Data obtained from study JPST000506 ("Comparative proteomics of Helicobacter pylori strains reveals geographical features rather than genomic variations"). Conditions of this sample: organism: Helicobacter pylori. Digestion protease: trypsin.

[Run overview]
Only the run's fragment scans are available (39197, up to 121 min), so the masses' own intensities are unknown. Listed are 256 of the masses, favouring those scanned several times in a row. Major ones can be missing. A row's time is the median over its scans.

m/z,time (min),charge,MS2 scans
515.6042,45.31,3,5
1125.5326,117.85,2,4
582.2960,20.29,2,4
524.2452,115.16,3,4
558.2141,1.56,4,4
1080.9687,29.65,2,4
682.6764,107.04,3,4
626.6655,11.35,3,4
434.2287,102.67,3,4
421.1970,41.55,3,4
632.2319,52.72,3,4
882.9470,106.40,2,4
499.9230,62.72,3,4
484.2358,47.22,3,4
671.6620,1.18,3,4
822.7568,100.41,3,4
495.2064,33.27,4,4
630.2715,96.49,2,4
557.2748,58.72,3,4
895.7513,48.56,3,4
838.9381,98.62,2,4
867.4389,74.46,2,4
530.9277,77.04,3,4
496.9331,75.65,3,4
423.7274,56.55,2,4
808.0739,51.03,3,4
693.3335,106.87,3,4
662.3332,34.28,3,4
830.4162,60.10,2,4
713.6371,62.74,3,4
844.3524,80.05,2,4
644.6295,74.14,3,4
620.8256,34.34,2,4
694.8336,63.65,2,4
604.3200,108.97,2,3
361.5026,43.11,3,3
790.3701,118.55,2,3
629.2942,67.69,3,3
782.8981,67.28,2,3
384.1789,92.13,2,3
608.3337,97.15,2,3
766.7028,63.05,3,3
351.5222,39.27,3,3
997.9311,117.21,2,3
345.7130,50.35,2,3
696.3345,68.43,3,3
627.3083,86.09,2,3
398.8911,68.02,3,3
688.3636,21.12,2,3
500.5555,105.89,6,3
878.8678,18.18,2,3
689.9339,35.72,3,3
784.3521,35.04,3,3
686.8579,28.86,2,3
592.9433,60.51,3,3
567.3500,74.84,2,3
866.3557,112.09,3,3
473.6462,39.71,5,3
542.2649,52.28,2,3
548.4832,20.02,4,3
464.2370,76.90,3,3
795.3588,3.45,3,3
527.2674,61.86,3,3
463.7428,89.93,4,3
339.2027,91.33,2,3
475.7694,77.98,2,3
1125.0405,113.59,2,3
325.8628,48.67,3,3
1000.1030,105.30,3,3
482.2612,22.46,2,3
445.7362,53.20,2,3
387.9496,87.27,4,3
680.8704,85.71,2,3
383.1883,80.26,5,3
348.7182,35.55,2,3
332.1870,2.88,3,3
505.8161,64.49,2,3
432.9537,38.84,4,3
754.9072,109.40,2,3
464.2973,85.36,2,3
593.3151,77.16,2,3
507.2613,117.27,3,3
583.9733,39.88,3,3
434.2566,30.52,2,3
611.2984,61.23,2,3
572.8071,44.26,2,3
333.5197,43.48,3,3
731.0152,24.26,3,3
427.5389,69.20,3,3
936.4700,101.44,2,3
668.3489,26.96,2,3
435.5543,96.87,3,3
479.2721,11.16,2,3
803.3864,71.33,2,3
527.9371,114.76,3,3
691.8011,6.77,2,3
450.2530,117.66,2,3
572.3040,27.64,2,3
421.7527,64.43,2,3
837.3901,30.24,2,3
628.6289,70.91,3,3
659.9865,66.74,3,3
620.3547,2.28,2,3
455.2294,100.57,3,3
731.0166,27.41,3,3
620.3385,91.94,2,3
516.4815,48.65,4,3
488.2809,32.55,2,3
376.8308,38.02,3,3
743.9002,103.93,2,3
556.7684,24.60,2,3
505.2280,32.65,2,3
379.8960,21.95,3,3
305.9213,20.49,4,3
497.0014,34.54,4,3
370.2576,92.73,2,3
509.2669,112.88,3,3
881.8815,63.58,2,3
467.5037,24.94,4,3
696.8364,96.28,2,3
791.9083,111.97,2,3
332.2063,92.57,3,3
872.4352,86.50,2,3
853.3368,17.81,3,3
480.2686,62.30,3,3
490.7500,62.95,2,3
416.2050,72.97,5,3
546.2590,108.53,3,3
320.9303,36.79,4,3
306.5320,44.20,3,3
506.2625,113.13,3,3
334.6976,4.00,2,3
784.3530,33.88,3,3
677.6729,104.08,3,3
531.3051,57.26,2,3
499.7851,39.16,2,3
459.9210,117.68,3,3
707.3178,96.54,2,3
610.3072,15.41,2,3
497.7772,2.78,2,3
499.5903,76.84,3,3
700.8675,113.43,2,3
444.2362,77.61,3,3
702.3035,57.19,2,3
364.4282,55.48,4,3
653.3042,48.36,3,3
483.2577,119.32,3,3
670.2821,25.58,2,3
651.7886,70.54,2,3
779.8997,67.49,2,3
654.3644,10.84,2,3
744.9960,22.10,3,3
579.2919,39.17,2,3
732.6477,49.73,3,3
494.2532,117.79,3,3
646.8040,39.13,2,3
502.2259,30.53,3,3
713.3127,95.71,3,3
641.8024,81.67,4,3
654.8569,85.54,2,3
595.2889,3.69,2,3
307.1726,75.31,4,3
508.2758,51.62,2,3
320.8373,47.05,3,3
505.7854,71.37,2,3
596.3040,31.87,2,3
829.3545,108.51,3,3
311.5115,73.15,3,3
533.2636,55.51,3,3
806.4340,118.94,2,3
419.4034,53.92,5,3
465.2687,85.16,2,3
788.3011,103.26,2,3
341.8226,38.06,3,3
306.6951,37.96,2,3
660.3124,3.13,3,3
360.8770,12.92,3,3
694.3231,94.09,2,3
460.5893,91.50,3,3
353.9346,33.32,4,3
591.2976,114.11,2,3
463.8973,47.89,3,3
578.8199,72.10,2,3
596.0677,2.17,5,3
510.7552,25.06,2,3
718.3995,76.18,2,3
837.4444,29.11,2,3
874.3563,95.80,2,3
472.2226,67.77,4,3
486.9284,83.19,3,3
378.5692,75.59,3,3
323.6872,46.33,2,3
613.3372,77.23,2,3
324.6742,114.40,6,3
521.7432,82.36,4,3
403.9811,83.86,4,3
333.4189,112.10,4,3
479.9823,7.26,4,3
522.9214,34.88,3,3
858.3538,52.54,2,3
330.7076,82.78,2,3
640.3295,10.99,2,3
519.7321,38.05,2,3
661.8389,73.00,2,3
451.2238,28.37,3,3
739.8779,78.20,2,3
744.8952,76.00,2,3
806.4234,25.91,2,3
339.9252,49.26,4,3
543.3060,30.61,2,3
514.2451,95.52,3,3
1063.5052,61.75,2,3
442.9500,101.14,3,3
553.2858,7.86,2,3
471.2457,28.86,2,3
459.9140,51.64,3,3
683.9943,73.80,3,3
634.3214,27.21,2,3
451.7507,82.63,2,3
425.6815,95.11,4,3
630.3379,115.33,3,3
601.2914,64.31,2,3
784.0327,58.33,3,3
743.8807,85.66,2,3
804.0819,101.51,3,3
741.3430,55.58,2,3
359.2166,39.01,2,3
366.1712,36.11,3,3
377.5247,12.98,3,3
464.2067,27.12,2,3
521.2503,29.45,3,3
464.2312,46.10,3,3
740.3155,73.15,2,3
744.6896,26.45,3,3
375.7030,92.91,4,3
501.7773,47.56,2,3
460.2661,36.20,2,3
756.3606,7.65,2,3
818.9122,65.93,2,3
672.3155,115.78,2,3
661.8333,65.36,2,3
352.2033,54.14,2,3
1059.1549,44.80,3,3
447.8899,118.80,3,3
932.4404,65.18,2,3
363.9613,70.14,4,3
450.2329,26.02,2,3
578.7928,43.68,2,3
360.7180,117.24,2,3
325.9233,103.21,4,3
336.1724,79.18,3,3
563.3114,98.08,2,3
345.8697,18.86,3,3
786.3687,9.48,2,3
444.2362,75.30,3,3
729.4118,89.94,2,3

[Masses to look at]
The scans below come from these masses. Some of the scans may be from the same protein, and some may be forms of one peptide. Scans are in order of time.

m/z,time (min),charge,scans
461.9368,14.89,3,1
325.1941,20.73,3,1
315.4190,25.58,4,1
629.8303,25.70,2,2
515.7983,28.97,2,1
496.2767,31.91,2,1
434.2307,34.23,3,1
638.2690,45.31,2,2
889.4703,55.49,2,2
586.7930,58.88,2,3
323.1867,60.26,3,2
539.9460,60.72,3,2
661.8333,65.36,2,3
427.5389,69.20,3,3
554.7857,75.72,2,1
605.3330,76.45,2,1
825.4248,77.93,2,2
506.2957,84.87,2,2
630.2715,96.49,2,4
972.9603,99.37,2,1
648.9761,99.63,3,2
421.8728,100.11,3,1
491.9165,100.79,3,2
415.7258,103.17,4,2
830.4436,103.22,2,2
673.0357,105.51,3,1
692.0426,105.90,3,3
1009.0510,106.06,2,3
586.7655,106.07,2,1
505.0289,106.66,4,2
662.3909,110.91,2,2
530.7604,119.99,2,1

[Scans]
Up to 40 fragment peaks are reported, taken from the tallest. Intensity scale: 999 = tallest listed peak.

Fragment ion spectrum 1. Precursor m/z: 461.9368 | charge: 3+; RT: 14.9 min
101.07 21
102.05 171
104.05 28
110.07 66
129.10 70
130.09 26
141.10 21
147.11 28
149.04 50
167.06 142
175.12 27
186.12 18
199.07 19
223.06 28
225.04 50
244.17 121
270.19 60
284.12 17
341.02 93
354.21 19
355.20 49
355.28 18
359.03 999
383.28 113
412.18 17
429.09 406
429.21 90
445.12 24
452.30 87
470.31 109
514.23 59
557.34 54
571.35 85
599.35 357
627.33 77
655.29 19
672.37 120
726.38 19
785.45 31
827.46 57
Match: RIISEIDK(+57.02)QPK (75%); none of these (25%)
From: Putative peptidyl-prolyl cis-trans isomerase HP_0175 (HP_0175, P56112) (or a close relative), if the peptide is right
Fragment ions:
101.07,imm(Q)
102.05,imm(E)
129.10,y1-H2O
130.09,y1-NH3
147.11,y1
244.17,y2
270.19,b2
354.21,y3-H2O
355.20,y3-NH3
355.28,a3
383.28,b3
429.21,internal-DK(+57.02)Q
452.30,b4-H2O
470.31,b4
557.34,y4
571.35,a5
599.35,b5
672.37,y5
785.45,y6
827.46,b7

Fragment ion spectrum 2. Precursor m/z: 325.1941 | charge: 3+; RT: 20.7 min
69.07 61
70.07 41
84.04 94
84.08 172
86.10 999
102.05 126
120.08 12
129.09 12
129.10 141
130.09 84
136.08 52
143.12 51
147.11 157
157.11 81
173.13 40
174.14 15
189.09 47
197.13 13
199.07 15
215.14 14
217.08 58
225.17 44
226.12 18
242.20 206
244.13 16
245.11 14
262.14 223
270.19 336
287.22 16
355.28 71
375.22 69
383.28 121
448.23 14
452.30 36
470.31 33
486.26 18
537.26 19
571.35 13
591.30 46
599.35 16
Match: RIISEIDK (99%)
From: Putative peptidyl-prolyl cis-trans isomerase HP_0175 (HP_0175, P56112) (or a close relative)
Fragment ions:
84.04,imm(E-H2O)
84.08,imm(K-NH3)
86.10,imm(L/I)
102.05,imm(E)
129.10,y1-H2O
130.09,y1-NH3
147.11,y1
189.09,internal-SE-CO
199.07,internal-SE-H2O
217.08,internal-SE
242.20,a2
244.13,y2-H2O
245.11,y2-NH3
262.14,y2
270.19,b2
355.28,a3
375.22,y3
383.28,b3
452.30,b4-H2O
470.31,b4
486.26,y4-H2O
571.35,a5
591.30,y5
599.35,b5

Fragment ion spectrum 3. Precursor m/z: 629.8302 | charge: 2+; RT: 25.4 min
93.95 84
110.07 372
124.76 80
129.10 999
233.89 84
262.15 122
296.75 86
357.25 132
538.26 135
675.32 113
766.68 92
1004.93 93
Match: KVENLHFESR (90%)
From: Protein translocase subunit SecA (secA, O25475)
Fragment ions:
110.07,imm(H)
262.15,y2
538.26,y4
675.32,y5

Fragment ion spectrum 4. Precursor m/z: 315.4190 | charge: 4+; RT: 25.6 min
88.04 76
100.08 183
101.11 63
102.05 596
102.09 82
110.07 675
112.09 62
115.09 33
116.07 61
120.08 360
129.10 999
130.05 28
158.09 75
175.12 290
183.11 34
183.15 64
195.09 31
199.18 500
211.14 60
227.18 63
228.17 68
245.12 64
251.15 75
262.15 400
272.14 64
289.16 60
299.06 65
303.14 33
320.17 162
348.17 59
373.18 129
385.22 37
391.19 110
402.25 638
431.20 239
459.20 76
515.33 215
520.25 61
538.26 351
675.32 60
Same neutral mass as scan 3, at another charge and at about the same time. Shared peaks include scan 3's y2, y4 and y5.
Match: KVENLHFESR (99%)
From: Protein translocase subunit SecA (secA, O25475)
Fragment ions:
101.11,a1
102.05,imm(E)
110.07,imm(H)
112.09,imm(R-NH3)
120.08,imm(F)
158.09,y1-NH3
175.12,y1
211.14,b2-NH3
228.17,b2
245.12,y2-NH3
262.15,y2
373.18,y3-H2O
391.19,y3
520.25,y4-H2O
538.26,y4
675.32,y5

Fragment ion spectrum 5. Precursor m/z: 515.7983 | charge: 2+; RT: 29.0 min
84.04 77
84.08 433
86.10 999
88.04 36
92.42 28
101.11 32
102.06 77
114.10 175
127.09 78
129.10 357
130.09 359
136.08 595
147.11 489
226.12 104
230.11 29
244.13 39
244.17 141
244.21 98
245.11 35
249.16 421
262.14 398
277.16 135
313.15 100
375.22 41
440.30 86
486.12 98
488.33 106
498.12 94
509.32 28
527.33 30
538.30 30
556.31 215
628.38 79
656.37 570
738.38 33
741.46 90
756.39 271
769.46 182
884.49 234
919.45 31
Against scan 2, this peptide measures about 57.02 Da heavier. Shared peaks include that scan's y1, y2 and y3. Moved by the same mass: that scan's b3 to 440.30, b4 to 527.33, b5 to 656.37.
Match: (+57.02)-RIISEIDK (60%); none of these (40%)
From: Putative peptidyl-prolyl cis-trans isomerase HP_0175 (HP_0175, P56112) (or a close relative), if the peptide is right
Fragment ions:
84.04,imm(E-H2O)
84.08,imm(K-NH3)
86.10,imm(L/I)
88.04,imm(D)
101.11,imm(K)
102.06,imm(E)
129.10,y1-H2O
130.09,y1-NH3
147.11,y1
244.13,y2-H2O
245.11,y2-NH3
262.14,y2
375.22,y3
440.30,b3
509.32,b4-H2O
527.33,b4
628.38,a5
656.37,b5
769.46,b6
884.49,b7

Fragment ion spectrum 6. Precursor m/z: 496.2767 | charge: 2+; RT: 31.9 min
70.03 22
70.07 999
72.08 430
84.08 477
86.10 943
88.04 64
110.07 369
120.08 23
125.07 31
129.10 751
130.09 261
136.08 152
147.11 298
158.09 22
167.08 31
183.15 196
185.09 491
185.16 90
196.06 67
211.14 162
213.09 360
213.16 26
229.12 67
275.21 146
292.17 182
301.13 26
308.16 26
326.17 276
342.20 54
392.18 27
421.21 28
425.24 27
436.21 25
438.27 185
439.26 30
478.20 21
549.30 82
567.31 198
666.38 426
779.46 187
Match: DPLVEYKK (99%)
From: Protein translocase subunit SecA (secA, O25475)
Fragment ions:
70.07,imm(P)
72.08,imm(V)
84.08,imm(K-NH3)
86.10,imm(L/I)
88.04,a1
129.10,y1-H2O
130.09,y1-NH3
136.08,imm(Y)
147.11,y1
183.15,internal-PL-CO
185.09,a2
185.16,internal-LV-CO
211.14,internal-PL
213.09,b2
213.16,internal-LV
229.12,internal-VE
275.21,y2
292.17,internal-YK
308.16,b3-H2O
326.17,b3
342.20,internal-LVE
392.18,internal-VEY
421.21,internal-EYK
425.24,b4
438.27,y3
549.30,y4-H2O
567.31,y4
666.38,y5
779.46,y6

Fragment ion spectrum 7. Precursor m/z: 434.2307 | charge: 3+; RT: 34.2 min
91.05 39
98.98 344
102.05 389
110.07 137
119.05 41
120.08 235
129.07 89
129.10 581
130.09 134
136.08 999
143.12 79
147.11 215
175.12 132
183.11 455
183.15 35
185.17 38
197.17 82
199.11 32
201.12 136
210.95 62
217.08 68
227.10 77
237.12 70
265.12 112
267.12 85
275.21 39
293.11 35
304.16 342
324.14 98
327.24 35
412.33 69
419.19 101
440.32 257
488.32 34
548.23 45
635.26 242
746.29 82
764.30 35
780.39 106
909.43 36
Match: KVVLPESEDER (99%)
From: Acetate kinase (ackA, A0A7K1P1C7)
Fragment ions:
102.05,imm(E)
175.12,y1
304.16,y2
327.24,b3
412.33,a4
419.19,y3
440.32,b4
548.23,y4
635.26,y5
746.29,y6-H2O
764.30,y6

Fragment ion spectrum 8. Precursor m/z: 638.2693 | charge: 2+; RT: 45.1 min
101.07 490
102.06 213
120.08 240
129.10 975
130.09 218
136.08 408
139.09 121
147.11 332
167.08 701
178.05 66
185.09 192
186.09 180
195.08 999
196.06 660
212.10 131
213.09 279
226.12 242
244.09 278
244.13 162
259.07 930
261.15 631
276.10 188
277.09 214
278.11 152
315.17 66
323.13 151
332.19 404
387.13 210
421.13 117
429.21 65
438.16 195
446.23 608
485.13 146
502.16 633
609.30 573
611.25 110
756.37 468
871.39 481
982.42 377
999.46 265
Match: EM(+15.99)QDFYNANK (99%)
From: Putative peptidyl-prolyl cis-trans isomerase HP_0175 (HP_0175, P56112) (or a close relative)
Fragment ions:
101.07,imm(Q)
102.06,a1
120.08,imm(F)
129.10,y1-H2O
130.09,y1-NH3
136.08,imm(Y)
147.11,y1
186.09,internal-NA
213.09,b2-CH4SO
244.09,internal-QD
244.13,y2-NH3
259.07,b2-H2O
261.15,y2
276.10,internal-M(+15.99)Q
277.09,b2
278.11,internal-YN
315.17,y3-NH3
332.19,y3
387.13,b3-H2O
429.21,y4-NH3
446.23,y4
502.16,b4-H2O
609.30,y5
756.37,y6
871.39,y7
982.42,y8-NH3
999.46,y8

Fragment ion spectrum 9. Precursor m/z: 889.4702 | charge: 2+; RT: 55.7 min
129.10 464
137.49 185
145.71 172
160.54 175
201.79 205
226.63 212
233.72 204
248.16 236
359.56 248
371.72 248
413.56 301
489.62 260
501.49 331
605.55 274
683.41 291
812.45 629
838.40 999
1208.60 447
Match: KAQEILEKPDAGSYTK (90%)
From: Fructose-1,6-bisphosphatase class 1 (fbp, A0A0L0Q431)
Fragment ions:
129.10,y1-H2O
248.16,y2
683.41,b6
812.45,b7
838.40,y8
1208.60,y11

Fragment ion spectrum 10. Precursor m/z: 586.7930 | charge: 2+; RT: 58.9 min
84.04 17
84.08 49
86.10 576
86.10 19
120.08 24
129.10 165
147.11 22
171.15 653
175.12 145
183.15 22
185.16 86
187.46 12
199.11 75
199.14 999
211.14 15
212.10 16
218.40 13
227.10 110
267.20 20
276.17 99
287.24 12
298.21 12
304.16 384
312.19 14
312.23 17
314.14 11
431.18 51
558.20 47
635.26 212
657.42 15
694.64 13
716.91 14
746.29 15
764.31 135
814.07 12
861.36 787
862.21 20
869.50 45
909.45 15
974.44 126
Relative to scan 7, this peptide measures about 128.10 Da lighter. Recurring here: scan 7's y1, y2, y5 and y6. Shifted by that mass: scan 7's b3 to 199.14 (b2 here), b4 to 312.23 (b3 here).
Match: VVLPESEDER (99%)
From: Acetate kinase (ackA, A0A7K1P1C7)
Fragment ions:
84.04,imm(E-H2O)
86.10,imm(L/I)
171.15,a2
175.12,y1
183.15,internal-LP-CO
199.11,internal-PE-CO
199.14,b2
211.14,internal-LP
227.10,internal-PE
304.16,y2
312.23,b3
431.18,y7(2+)
558.20,internal-PESED
635.26,y5
746.29,y6-H2O
764.31,y6
861.36,y7
974.44,y8

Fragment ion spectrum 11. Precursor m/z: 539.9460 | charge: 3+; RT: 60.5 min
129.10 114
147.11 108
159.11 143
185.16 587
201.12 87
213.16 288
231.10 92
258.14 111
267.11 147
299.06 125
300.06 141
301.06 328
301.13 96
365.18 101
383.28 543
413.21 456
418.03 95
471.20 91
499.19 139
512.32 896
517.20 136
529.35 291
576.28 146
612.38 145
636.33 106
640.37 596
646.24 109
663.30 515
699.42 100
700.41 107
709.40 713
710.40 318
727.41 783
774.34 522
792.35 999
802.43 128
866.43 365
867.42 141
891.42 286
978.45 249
Match: RLLEQSVESYHEK (99%)
From: Fructose-1,6-bisphosphatase class 1 (fbp, A0A0L0Q431)
Fragment ions:
129.10,y1-H2O
147.11,y1
258.14,y2-H2O
267.11,internal-HE
301.13,internal-YH
383.28,b3
413.21,y3
512.32,b4
517.20,internal-ESYH
576.28,y4
640.37,b5
663.30,y5
699.42,a6
709.40,b6-H2O
727.41,b6
774.34,y6-H2O
792.35,y6
891.42,y7
978.45,y8

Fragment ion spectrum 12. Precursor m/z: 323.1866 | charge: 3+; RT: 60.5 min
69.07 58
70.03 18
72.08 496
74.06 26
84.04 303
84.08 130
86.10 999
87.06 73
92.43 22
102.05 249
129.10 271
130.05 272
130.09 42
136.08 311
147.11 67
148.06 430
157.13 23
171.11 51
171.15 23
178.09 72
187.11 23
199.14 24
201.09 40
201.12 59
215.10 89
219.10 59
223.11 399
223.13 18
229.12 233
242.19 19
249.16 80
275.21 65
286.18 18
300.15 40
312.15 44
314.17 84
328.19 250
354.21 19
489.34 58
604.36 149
Match: SYIDTLKK (90%)
From: tRNA-specific 2-thiouridylase MnmA (mnmA, Q9ZJQ0)
Fragment ions:
74.06,y1(2+)
84.08,imm(K-NH3)
86.10,imm(L/I)
129.10,y1-H2O
130.09,y1-NH3
136.08,imm(Y)
147.11,y1
223.11,a2
275.21,y2
489.34,y4
604.36,y5

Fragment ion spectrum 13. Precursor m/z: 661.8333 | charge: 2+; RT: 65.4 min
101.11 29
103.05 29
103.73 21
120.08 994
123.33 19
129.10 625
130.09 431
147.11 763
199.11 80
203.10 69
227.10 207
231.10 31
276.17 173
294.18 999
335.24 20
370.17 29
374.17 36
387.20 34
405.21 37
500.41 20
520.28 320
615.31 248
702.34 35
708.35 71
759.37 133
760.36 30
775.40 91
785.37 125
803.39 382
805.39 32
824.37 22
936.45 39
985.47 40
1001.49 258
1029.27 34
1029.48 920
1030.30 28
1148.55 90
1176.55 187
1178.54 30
Match: TERLDSTPEFK (99%)
From: a variant or close relative of Putative peptidyl-prolyl cis-trans isomerase HP_0175 (HP_0175, P56112)
Fragment ions:
101.11,imm(K)
120.08,imm(F)
129.10,y1-H2O
130.09,y1-NH3
147.11,y1
199.11,internal-TP
203.10,a2
227.10,internal-PE
231.10,b2
276.17,y2-H2O
294.18,y2
370.17,b3-NH3
374.17,internal-PEF
387.20,b3
405.21,y3-H2O
520.28,y4
615.31,b5
702.34,b6
708.35,y6
775.40,a7
785.37,b7-H2O
803.39,b7
1001.49,a9
1029.48,b9
1176.55,b10

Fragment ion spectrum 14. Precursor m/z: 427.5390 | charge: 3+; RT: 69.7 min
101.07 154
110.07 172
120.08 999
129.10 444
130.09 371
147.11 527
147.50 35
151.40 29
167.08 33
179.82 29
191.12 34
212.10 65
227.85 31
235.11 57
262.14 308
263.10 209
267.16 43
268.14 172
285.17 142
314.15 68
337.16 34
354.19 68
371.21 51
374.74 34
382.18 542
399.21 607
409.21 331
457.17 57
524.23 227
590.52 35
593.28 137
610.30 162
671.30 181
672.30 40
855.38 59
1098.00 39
Match: QRNPNFDFDK (99%)
From: Putative peptidyl-prolyl cis-trans isomerase HP_0175 (HP_0175, P56112) (or a close relative)
Fragment ions:
101.07,a1
120.08,imm(F)
129.10,y1-H2O
130.09,y1-NH3
147.11,y1
212.10,internal-NP
235.11,internal-FD-CO
262.14,y2
263.10,internal-FD
267.16,b2-H2O
268.14,b2-NH3
285.17,b2
371.21,a3
382.18,b3-NH3
399.21,b3
409.21,y3
524.23,y4
593.28,b5-NH3
610.30,b5
671.30,y5
855.38,b7-NH3

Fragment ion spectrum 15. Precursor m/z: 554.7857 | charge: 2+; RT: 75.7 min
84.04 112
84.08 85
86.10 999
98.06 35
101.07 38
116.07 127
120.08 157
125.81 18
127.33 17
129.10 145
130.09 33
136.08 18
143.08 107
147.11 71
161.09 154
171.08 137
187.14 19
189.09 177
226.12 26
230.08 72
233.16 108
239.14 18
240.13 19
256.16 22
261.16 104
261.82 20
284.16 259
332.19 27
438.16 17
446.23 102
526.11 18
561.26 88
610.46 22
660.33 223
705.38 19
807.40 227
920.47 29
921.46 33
Match: STLFVDNANK (99%)
From: Methicillin resistance protein (AA977_07480, A0A1A9HGR5)
Fragment ions:
84.08,imm(K-NH3)
86.10,imm(L/I)
120.08,imm(F)
129.10,y1-H2O
130.09,y1-NH3
147.11,y1
161.09,a2
171.08,b2-H2O
189.09,b2
230.08,internal-DN
261.16,y2
284.16,b3-H2O
332.19,y3
446.23,y4
561.26,y5
660.33,y6
807.40,y7
920.47,y8
921.46,y8+i

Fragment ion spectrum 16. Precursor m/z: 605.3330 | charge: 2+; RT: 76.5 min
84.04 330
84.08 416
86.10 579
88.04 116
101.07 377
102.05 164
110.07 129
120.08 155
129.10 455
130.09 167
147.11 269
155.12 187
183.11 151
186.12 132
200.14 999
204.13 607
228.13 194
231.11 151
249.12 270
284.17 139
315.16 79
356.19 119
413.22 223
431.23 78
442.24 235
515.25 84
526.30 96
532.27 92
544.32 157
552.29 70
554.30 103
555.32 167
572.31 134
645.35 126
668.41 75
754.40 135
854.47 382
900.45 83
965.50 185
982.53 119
Match: NLQGEIIGTHK (99%)
From: a variant or close relative of tRNA-specific 2-thiouridylase MnmA (mnmA, Q9ZJQ0)
Fragment ions:
84.04,imm(E-H2O)
84.08,imm(K-NH3)
86.10,imm(L/I)
101.07,imm(Q)
102.05,imm(E)
110.07,imm(H)
129.10,y1-H2O
130.09,y1-NH3
147.11,y1
200.14,a2
228.13,b2
284.17,y2
356.19,b3
413.22,b4
442.24,y4
532.27,b10(2+)
555.32,y5
668.41,y6
854.47,y8
965.50,y9-NH3
982.53,y9

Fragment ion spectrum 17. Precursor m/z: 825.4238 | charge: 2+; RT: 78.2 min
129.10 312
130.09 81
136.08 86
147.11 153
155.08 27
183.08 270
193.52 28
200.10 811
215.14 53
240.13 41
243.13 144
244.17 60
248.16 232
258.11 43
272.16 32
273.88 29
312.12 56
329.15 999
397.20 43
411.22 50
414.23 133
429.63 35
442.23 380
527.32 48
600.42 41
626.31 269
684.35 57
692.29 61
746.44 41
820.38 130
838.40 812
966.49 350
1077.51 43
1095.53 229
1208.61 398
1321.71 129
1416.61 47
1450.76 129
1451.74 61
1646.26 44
Compared with scan 9, this peptide measures about 128.09 Da lighter. Recurring here: scan 9's y2, y8 and y11. Moved by the same mass: scan 9's b7 to 684.35 (b6 here).
Match: AQEILEKPDAGSYTK (99%)
From: Fructose-1,6-bisphosphatase class 1 (fbp, A0A0L0Q431)
Fragment ions:
129.10,y1-H2O
130.09,y1-NH3
136.08,imm(Y)
147.11,y1
183.08,b2-NH3
200.10,b2
215.14,internal-EI-CO
243.13,internal-EI
248.16,y2
258.11,internal-QE
312.12,b3-NH3
329.15,b3
411.22,y3
414.23,a4
442.23,b4
626.31,y6
684.35,b6
820.38,y8-H2O
838.40,y8
966.49,y9
1077.51,y10-H2O
1095.53,y10
1208.61,y11
1321.71,y12
1450.76,y13

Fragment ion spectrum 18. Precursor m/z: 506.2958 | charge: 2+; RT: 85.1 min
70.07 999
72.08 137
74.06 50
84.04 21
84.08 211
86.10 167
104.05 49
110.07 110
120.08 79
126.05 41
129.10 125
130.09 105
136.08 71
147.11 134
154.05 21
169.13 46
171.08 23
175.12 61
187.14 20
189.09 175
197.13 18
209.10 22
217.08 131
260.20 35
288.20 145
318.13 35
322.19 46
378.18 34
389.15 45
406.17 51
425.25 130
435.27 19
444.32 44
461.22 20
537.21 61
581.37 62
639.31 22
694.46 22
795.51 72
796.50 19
Match: SETLHALLK (99%)
From: Protein translocase subunit SecA (secA, O25475)
Fragment ions:
74.06,imm(T)
84.04,imm(E-H2O)
84.08,imm(K-NH3)
86.10,imm(L/I)
110.07,imm(H)
129.10,y1-H2O
130.09,y1-NH3
147.11,y1
189.09,a2
217.08,b2
260.20,y2
318.13,b3
322.19,internal-LHA
435.27,internal-LHAL
444.32,y4
581.37,y5
639.31,b6
694.46,y6
795.51,y7

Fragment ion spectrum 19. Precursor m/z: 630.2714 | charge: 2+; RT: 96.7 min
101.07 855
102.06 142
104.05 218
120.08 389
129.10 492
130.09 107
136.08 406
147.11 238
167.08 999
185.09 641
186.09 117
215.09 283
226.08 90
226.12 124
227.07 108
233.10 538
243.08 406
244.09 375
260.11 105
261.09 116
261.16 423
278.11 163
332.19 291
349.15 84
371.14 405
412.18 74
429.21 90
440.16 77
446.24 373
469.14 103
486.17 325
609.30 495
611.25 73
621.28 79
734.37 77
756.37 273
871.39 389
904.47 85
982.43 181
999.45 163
Relative to scan 8, this peptide measures about 16.00 Da lighter. Recurring here: that scan's y1, y2, y3, y4, y5, y6, y7 and y8. Moved by the same mass: that scan's b2 to 261.09.
Match: EMQDFYNANK (99%)
From: Putative peptidyl-prolyl cis-trans isomerase HP_0175 (HP_0175, P56112) (or a close relative)
Fragment ions:
101.07,imm(Q)
102.06,a1
104.05,imm(M)
120.08,imm(F)
129.10,y1-H2O
130.09,y1-NH3
136.08,imm(Y)
147.11,y1
186.09,internal-NA
233.10,a2
243.08,b2-H2O
244.09,internal-QD
260.11,internal-MQ
261.09,b2
261.16,y2
278.11,internal-YN
332.19,y3
349.15,internal-YNA
371.14,b3-H2O
429.21,y4-NH3
446.24,y4
486.17,b4-H2O
609.30,y5
756.37,y6
871.39,y7
982.43,y8-NH3
999.45,y8

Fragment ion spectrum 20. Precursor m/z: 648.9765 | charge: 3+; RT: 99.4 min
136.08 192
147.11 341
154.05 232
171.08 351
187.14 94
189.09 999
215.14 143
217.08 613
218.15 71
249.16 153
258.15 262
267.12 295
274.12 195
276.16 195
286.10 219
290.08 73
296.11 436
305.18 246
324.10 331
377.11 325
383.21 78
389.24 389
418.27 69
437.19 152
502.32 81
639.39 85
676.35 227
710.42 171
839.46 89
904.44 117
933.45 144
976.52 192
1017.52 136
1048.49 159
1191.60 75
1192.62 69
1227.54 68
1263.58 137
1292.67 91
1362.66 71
Match: SEC(+57.02)YLTSQHEAHILEK (99%)
From: Fructose-1,6-bisphosphatase class 1 (fbp, A0A0L0Q431)
Fragment ions:
136.08,imm(Y)
147.11,y1
187.14,internal-LT-CO
189.09,a2
215.14,internal-LT
217.08,b2
258.15,y2-H2O
276.16,y2
290.08,internal-EC(+57.02)
296.11,internal-C(+57.02)Y-CO
324.10,internal-C(+57.02)Y
377.11,b3
389.24,y3
437.19,internal-C(+57.02)YL
502.32,y4
639.39,y5
710.42,y6
839.46,y7
976.52,y8
1292.67,y11

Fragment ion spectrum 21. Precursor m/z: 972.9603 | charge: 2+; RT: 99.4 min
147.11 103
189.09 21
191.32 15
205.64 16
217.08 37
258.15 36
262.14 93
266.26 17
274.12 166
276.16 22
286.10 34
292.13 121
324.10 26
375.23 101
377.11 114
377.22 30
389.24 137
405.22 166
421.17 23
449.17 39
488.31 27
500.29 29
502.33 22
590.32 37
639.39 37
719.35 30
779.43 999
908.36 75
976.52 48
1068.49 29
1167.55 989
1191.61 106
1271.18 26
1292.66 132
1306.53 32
The same neutral mass as scan 20, at another charge and at about the same time. The peaks in common include scan 20's b2, b3, y1, y2, y3, y4, y8 and y11.
Match: SEC(+57.02)YLTSQHEAHILEK (99%)
From: Fructose-1,6-bisphosphatase class 1 (fbp, A0A0L0Q431)
Fragment ions:
147.11,y1
189.09,a2
217.08,b2
258.15,y2-H2O
276.16,y2
377.11,b3
389.24,y3
502.33,y4
976.52,y8
1191.61,y10
1292.66,y11
1306.53,b11

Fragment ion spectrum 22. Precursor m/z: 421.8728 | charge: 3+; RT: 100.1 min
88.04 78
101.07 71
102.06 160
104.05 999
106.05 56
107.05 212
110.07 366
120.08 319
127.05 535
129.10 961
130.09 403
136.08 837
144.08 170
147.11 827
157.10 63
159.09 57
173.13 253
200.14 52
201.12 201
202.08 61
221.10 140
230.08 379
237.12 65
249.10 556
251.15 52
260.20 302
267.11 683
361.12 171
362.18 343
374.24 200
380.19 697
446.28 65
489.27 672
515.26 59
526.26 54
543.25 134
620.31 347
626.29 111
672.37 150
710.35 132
Match: EHLYTMDNLK (99%)
From: Protein translocase subunit SecA (secA, O25475)
Fragment ions:
88.04,imm(D)
102.06,a1
104.05,imm(M)
110.07,imm(H)
129.10,y1-H2O
130.09,y1-NH3
136.08,imm(Y)
147.11,y1
202.08,internal-DN-CO
230.08,internal-DN
249.10,b2-H2O
251.15,internal-HL
260.20,y2
267.11,b2
361.12,internal-MDN
362.18,b3-H2O
374.24,y3
380.19,b3
489.27,y4
515.26,a4
543.25,b4
620.31,y5
626.29,b5-H2O

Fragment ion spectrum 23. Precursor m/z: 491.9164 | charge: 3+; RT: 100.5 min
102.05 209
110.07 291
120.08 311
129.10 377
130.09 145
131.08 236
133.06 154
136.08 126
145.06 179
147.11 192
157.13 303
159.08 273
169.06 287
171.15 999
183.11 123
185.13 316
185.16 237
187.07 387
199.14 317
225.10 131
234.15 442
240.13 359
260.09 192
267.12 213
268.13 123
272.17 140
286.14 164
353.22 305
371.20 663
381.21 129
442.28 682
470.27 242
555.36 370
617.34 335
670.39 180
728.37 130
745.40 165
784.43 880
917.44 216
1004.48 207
Match: EGVIASGDQFVHSK (99%)
From: Aminodeoxyfutalosine nucleosidase (BB432_01310, A0AAX0RL35)
Fragment ions:
102.05,a1
110.07,imm(H)
120.08,imm(F)
129.10,y1-H2O
130.09,y1-NH3
145.06,internal-SG
147.11,y1
157.13,internal-IA-CO
159.08,a2
169.06,b2-H2O
185.13,internal-IA
187.07,b2
225.10,internal-HS
234.15,y2
260.09,internal-SGD
268.13,b3-H2O
286.14,b3
371.20,y3
381.21,b4-H2O
470.27,y4
617.34,y5
728.37,y6-NH3
745.40,y6
917.44,y8

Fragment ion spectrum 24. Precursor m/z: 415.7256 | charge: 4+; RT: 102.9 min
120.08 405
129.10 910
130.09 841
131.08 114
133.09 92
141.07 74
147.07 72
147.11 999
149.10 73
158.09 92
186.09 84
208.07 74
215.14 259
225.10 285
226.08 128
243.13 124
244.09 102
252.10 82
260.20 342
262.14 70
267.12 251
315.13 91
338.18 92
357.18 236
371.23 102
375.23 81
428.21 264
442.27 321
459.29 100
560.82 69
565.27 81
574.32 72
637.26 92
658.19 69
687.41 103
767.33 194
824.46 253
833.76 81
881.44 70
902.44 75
Match: IENAALSHHLDQALK (99%)
From: Protein translocase subunit SecA (secA, O25475)
Fragment ions:
129.10,y1-H2O
130.09,y1-NH3
147.11,y1
158.09,internal-NA-CO
186.09,internal-NA
215.14,a2
225.10,internal-SH
226.08,internal-EN-H2O
243.13,b2
244.09,internal-EN
260.20,y2
315.13,internal-ENA
338.18,internal-LSH
357.18,b3
428.21,b4
442.27,y4-NH3
459.29,y4
574.32,y5
687.41,y6
824.46,y7

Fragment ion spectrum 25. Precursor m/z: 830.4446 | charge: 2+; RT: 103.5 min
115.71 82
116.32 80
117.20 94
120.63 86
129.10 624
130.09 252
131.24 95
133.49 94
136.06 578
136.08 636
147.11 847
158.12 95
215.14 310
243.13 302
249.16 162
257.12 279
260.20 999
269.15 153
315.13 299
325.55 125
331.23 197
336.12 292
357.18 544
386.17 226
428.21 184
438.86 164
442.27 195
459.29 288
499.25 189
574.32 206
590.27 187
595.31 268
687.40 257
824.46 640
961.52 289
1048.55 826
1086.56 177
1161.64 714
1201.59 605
The same neutral mass as scan 24, in a different charge state. Shared peaks include scan 24's b3, b4, y1, y2, y4, y5, y6 and y7.
Match: IENAALSHHLDQALK (99%)
From: Protein translocase subunit SecA (secA, O25475)
Fragment ions:
129.10,y1-H2O
130.09,y1-NH3
147.11,y1
215.14,a2
243.13,b2
257.12,internal-NAA
260.20,y2
315.13,internal-ENA
331.23,y3
357.18,b3
386.17,internal-ENAA
428.21,b4
442.27,y4-NH3
459.29,y4
499.25,b5
574.32,y5
595.31,b6-NH3
687.40,y6
824.46,y7
961.52,y8
1048.55,y9
1086.56,b10
1161.64,y10
1201.59,b11

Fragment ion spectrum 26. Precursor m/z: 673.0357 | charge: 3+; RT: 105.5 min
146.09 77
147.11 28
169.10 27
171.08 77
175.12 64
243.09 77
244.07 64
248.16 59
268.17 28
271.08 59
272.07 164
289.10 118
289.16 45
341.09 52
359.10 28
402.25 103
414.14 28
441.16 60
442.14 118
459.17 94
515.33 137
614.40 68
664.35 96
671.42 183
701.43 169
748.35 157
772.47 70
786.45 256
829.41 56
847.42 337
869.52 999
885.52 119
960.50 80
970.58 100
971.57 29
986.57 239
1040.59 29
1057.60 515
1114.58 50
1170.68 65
Match: KTTDSSAGVLATVDGRPITK (99%)
From: Putative peptidyl-prolyl cis-trans isomerase HP_0175 (HP_0175, P56112)
Fragment ions:
147.11,y1
248.16,y2
614.40,y5
671.42,y6
748.35,b8
786.45,y7
829.41,b9-H2O
847.42,b9
885.52,y8
960.50,b10
986.57,y9
1057.60,y10
1114.58,b12-H2O
1170.68,y11

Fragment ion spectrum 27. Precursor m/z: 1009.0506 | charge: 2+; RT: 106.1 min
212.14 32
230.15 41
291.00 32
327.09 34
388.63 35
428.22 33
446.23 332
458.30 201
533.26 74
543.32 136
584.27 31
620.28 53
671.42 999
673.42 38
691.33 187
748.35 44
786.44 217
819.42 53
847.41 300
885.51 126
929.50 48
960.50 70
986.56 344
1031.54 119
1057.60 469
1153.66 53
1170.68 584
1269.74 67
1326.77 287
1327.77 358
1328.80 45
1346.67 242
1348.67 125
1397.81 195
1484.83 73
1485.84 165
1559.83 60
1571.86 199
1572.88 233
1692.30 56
The same neutral mass as scan 26, at another charge. Shared peaks include scan 26's b9, b10, y6, y7, y8, y9, y10 and y11.
Match: KTTDSSAGVLATVDGRPITK (99%)
From: Putative peptidyl-prolyl cis-trans isomerase HP_0175 (HP_0175, P56112)
Fragment ions:
212.14,b2-H2O
230.15,b2
428.22,b4-H2O
446.23,b4
458.30,y4
533.26,b5
620.28,b6
671.42,y6
691.33,b7
748.35,b8
786.44,y7
819.42,a9
847.41,b9
885.51,y8
960.50,b10
986.56,y9
1031.54,b11
1057.60,y10
1153.66,y11-NH3
1170.68,y11
1269.74,y12
1326.77,y13
1327.77,y13+i
1346.67,b14
1397.81,y14
1484.83,y15
1559.83,b16
1571.86,y16
1572.88,y16+i

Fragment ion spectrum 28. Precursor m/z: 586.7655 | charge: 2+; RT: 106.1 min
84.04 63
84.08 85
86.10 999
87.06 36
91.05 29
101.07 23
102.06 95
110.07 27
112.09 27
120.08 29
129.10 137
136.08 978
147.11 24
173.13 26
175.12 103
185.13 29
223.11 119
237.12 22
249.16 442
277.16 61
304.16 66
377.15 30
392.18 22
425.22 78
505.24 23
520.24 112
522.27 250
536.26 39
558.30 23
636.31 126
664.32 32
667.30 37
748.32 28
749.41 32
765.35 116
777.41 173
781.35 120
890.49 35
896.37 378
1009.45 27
Match: YLDNFSEER (99%)
From: Protein translocase subunit SecA (secA, O25475)
Fragment ions:
84.04,imm(E-H2O)
86.10,imm(L/I)
87.06,imm(N)
102.06,imm(E)
112.09,imm(R-NH3)
120.08,imm(F)
136.08,imm(Y)
175.12,y1
249.16,a2
277.16,b2
304.16,y2
377.15,internal-DNF
392.18,b3
505.24,y8(2+)
520.24,y4
667.30,y5
781.35,y6
896.37,y7
1009.45,y8

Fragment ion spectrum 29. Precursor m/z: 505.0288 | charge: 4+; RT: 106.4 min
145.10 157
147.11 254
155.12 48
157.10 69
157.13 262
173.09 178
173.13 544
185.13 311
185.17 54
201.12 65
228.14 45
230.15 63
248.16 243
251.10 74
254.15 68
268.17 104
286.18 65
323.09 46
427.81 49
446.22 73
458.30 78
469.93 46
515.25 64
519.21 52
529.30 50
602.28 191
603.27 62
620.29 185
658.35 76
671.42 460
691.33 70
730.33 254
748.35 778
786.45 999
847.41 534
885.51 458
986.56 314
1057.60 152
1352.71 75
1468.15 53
The same neutral mass as scan 27, in a different charge state and at about the same time. Recurring here: scan 27's b8, b9, y4, y6, y7, y8, y9 and y10.
Match: KTTDSSAGVLATVDGRPITK (99%)
From: Putative peptidyl-prolyl cis-trans isomerase HP_0175 (HP_0175, P56112)
Fragment ions:
145.10,internal-AT-CO
147.11,y1
157.10,b3-H2O(2+)
157.13,internal-LA-CO
173.09,internal-AT
173.13,internal-TV-CO
185.13,internal-LA
201.12,internal-TV
228.14,internal-AGV
230.15,b2
248.16,y2
268.17,internal-LAT-H2O
286.18,internal-LAT
446.22,b4
458.30,y4
515.25,b5-H2O
529.30,y10(2+)
602.28,b6-H2O
603.27,b6-NH3
620.29,b6
671.42,y6
691.33,b7
730.33,b8-H2O
748.35,b8
786.45,y7
847.41,b9
885.51,y8
986.56,y9
1057.60,y10

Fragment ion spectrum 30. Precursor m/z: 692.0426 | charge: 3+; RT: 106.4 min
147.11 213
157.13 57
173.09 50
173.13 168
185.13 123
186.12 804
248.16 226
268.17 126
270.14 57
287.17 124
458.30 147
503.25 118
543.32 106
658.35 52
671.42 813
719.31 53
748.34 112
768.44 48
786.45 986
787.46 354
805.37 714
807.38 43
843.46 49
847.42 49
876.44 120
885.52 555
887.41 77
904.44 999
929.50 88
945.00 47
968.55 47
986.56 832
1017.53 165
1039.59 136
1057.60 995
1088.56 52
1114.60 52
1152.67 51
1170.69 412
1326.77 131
Relative to scan 27, the neutral mass is about 57.02 Da heavier. The peaks in common include scan 27's y4, y6, y7, y8, y9, y10, y11 and y13. Moved by the same mass: scan 27's b2 to 287.17, b4 to 503.25, b7 to 748.34, b8 to 805.37, b9 to 904.44.
Match: (+57.02)-KTTDSSAGVLATVDGRPITK (80%); K(+57.02)TTDSSAGVLATVDGRPITK (10%)
From: Putative peptidyl-prolyl cis-trans isomerase HP_0175 (HP_0175, P56112)
Fragment ions under the best match:
147.11,y1
157.13,internal-LA-CO
173.09,internal-AT
185.13,internal-LA
186.12,b1
248.16,y2
270.14,b2-NH3
287.17,b2
458.30,y4
503.25,b4
671.42,y6
748.34,b7
768.44,y7-H2O
786.45,y7
805.37,b8
876.44,a9
885.52,y8
887.41,b9-NH3
904.44,b9
945.00,y19(2+)
968.55,y9-H2O
986.56,y9
1017.53,b10
1039.59,y10-H2O
1057.60,y10
1088.56,b11
1152.67,y11-H2O
1170.69,y11
1326.77,y13

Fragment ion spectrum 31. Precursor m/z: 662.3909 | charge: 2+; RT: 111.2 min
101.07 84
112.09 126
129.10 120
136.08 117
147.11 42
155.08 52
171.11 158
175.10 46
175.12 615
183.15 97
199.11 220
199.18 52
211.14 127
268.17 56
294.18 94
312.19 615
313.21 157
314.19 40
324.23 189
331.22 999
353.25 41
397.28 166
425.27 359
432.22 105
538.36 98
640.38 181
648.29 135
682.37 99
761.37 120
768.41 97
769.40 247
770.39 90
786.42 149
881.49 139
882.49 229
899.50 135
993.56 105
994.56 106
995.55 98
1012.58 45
Match: TPLIISGPVDRR (99%)
From: Protein translocase subunit SecA (secA, O25475)
Fragment ions:
112.09,imm(R-NH3)
155.08,internal-GP
171.11,a2
175.12,y1
183.15,internal-PL-CO
199.11,b2
211.14,internal-PL
294.18,b3-H2O
312.19,b3
313.21,y2-H2O
314.19,y2-NH3
324.23,internal-PLI
331.22,y2
397.28,a4
425.27,b4
538.36,b5
682.37,y6-NH3
768.41,y7-H2O
769.40,y7-NH3
786.42,y7
881.49,y8-H2O
882.49,y8-NH3
899.50,y8
993.56,b10
994.56,b10+i
995.55,y9-NH3
1012.58,y9

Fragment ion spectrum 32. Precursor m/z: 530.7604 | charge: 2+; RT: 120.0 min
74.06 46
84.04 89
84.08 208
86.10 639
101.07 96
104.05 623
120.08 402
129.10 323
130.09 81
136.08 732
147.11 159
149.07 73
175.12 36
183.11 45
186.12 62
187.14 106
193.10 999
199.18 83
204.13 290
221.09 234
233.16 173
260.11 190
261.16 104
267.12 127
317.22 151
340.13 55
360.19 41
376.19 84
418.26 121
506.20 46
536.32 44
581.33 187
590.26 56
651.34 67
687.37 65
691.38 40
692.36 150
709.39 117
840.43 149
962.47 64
Match: GYMQYTIGK (99%)
From: tRNA-specific 2-thiouridylase MnmA (mnmA, Q9ZJQ0)
Fragment ions:
74.06,imm(T)
84.04,imm(Q-NH3)
84.08,imm(K-NH3)
86.10,imm(L/I)
101.07,imm(Q)
104.05,imm(M)
129.10,y1-H2O
130.09,y1-NH3
136.08,imm(Y)
147.11,y1
186.12,y2-H2O
193.10,a2
204.13,y2
221.09,b2
260.11,internal-MQ
317.22,y3
418.26,y4
581.33,y5
691.38,y6-H2O
692.36,y6-NH3
709.39,y6
840.43,y7

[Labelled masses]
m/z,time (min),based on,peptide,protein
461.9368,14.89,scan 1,RIISEIDK(+57.02)QPK (uncertain),"HP_0175 (or a close relative), if the peptide is right"
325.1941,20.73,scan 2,RIISEIDK,HP_0175 (or a close relative)
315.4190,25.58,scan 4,KVENLHFESR,secA
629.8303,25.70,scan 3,KVENLHFESR,secA
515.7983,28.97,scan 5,(+57.02)-RIISEIDK (uncertain),"HP_0175 (or a close relative), if the peptide is right"
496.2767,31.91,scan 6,DPLVEYKK,secA
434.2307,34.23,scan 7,KVVLPESEDER,ackA
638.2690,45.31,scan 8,EM(+15.99)QDFYNANK,HP_0175 (or a close relative)
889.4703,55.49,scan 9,KAQEILEKPDAGSYTK,fbp
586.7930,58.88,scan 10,VVLPESEDER,ackA
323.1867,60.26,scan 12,SYIDTLKK,mnmA
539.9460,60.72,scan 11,RLLEQSVESYHEK,fbp
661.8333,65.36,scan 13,TERLDSTPEFK,a variant or close relative of HP_0175
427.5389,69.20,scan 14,QRNPNFDFDK,HP_0175 (or a close relative)
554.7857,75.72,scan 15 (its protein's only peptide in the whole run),STLFVDNANK,Methicillin resistance protein (A0A1A9HGR5) (rests on one peptide)
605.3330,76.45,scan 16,NLQGEIIGTHK,a variant or close relative of mnmA
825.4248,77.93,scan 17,AQEILEKPDAGSYTK,fbp
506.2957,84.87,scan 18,SETLHALLK,secA
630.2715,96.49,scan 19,EMQDFYNANK,HP_0175 (or a close relative)
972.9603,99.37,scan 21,SEC(+57.02)YLTSQHEAHILEK,fbp
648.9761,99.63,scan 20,SEC(+57.02)YLTSQHEAHILEK,fbp
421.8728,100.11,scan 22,EHLYTMDNLK,secA
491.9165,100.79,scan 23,EGVIASGDQFVHSK,Aminodeoxyfutalosine nucleosidase (A0AAX0RL35)
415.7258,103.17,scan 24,IENAALSHHLDQALK,secA
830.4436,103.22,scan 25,IENAALSHHLDQALK,secA
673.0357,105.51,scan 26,KTTDSSAGVLATVDGRPITK,HP_0175
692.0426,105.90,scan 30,(+57.02)-KTTDSSAGVLATVDGRPITK (site uncertain),HP_0175
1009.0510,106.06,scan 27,KTTDSSAGVLATVDGRPITK,HP_0175
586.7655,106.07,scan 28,YLDNFSEER,secA
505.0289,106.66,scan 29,KTTDSSAGVLATVDGRPITK,HP_0175
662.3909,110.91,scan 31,TPLIISGPVDRR,secA
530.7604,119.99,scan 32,GYMQYTIGK,mnmA

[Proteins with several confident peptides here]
- Scans 2, 8, 13, 14, 19, 26, 27, 29 and 30: 5 peptides of Putative peptidyl-prolyl cis-trans isomerase HP_0175 (HP_0175, P56112) or of its close relatives. Scans 1 and 5 may belong here too.
- Scans 3, 4, 6, 18, 22, 24, 25, 28 and 31: 7 peptides of Protein translocase subunit SecA (secA, O25475). These scans cover residues 228-239, 290-304, 451-459, 593-602, 733-742, 754-761 and 799-807 of its 865 residues.
- Scans 7 and 10: 2 peptides of Acetate kinase (ackA, A0A7K1P1C7). These scans cover residues 54-64 of its 514 residues.
- Scans 9, 11, 17, 20 and 21: 4 peptides of Fructose-1,6-bisphosphatase class 1 (fbp, A0A0L0Q431). These scans cover residues 27-42 and 257-285 of its 290 residues.
- Scans 12, 16 and 32: 3 peptides of tRNA-specific 2-thiouridylase MnmA (mnmA, Q9ZJQ0) or of its close relatives.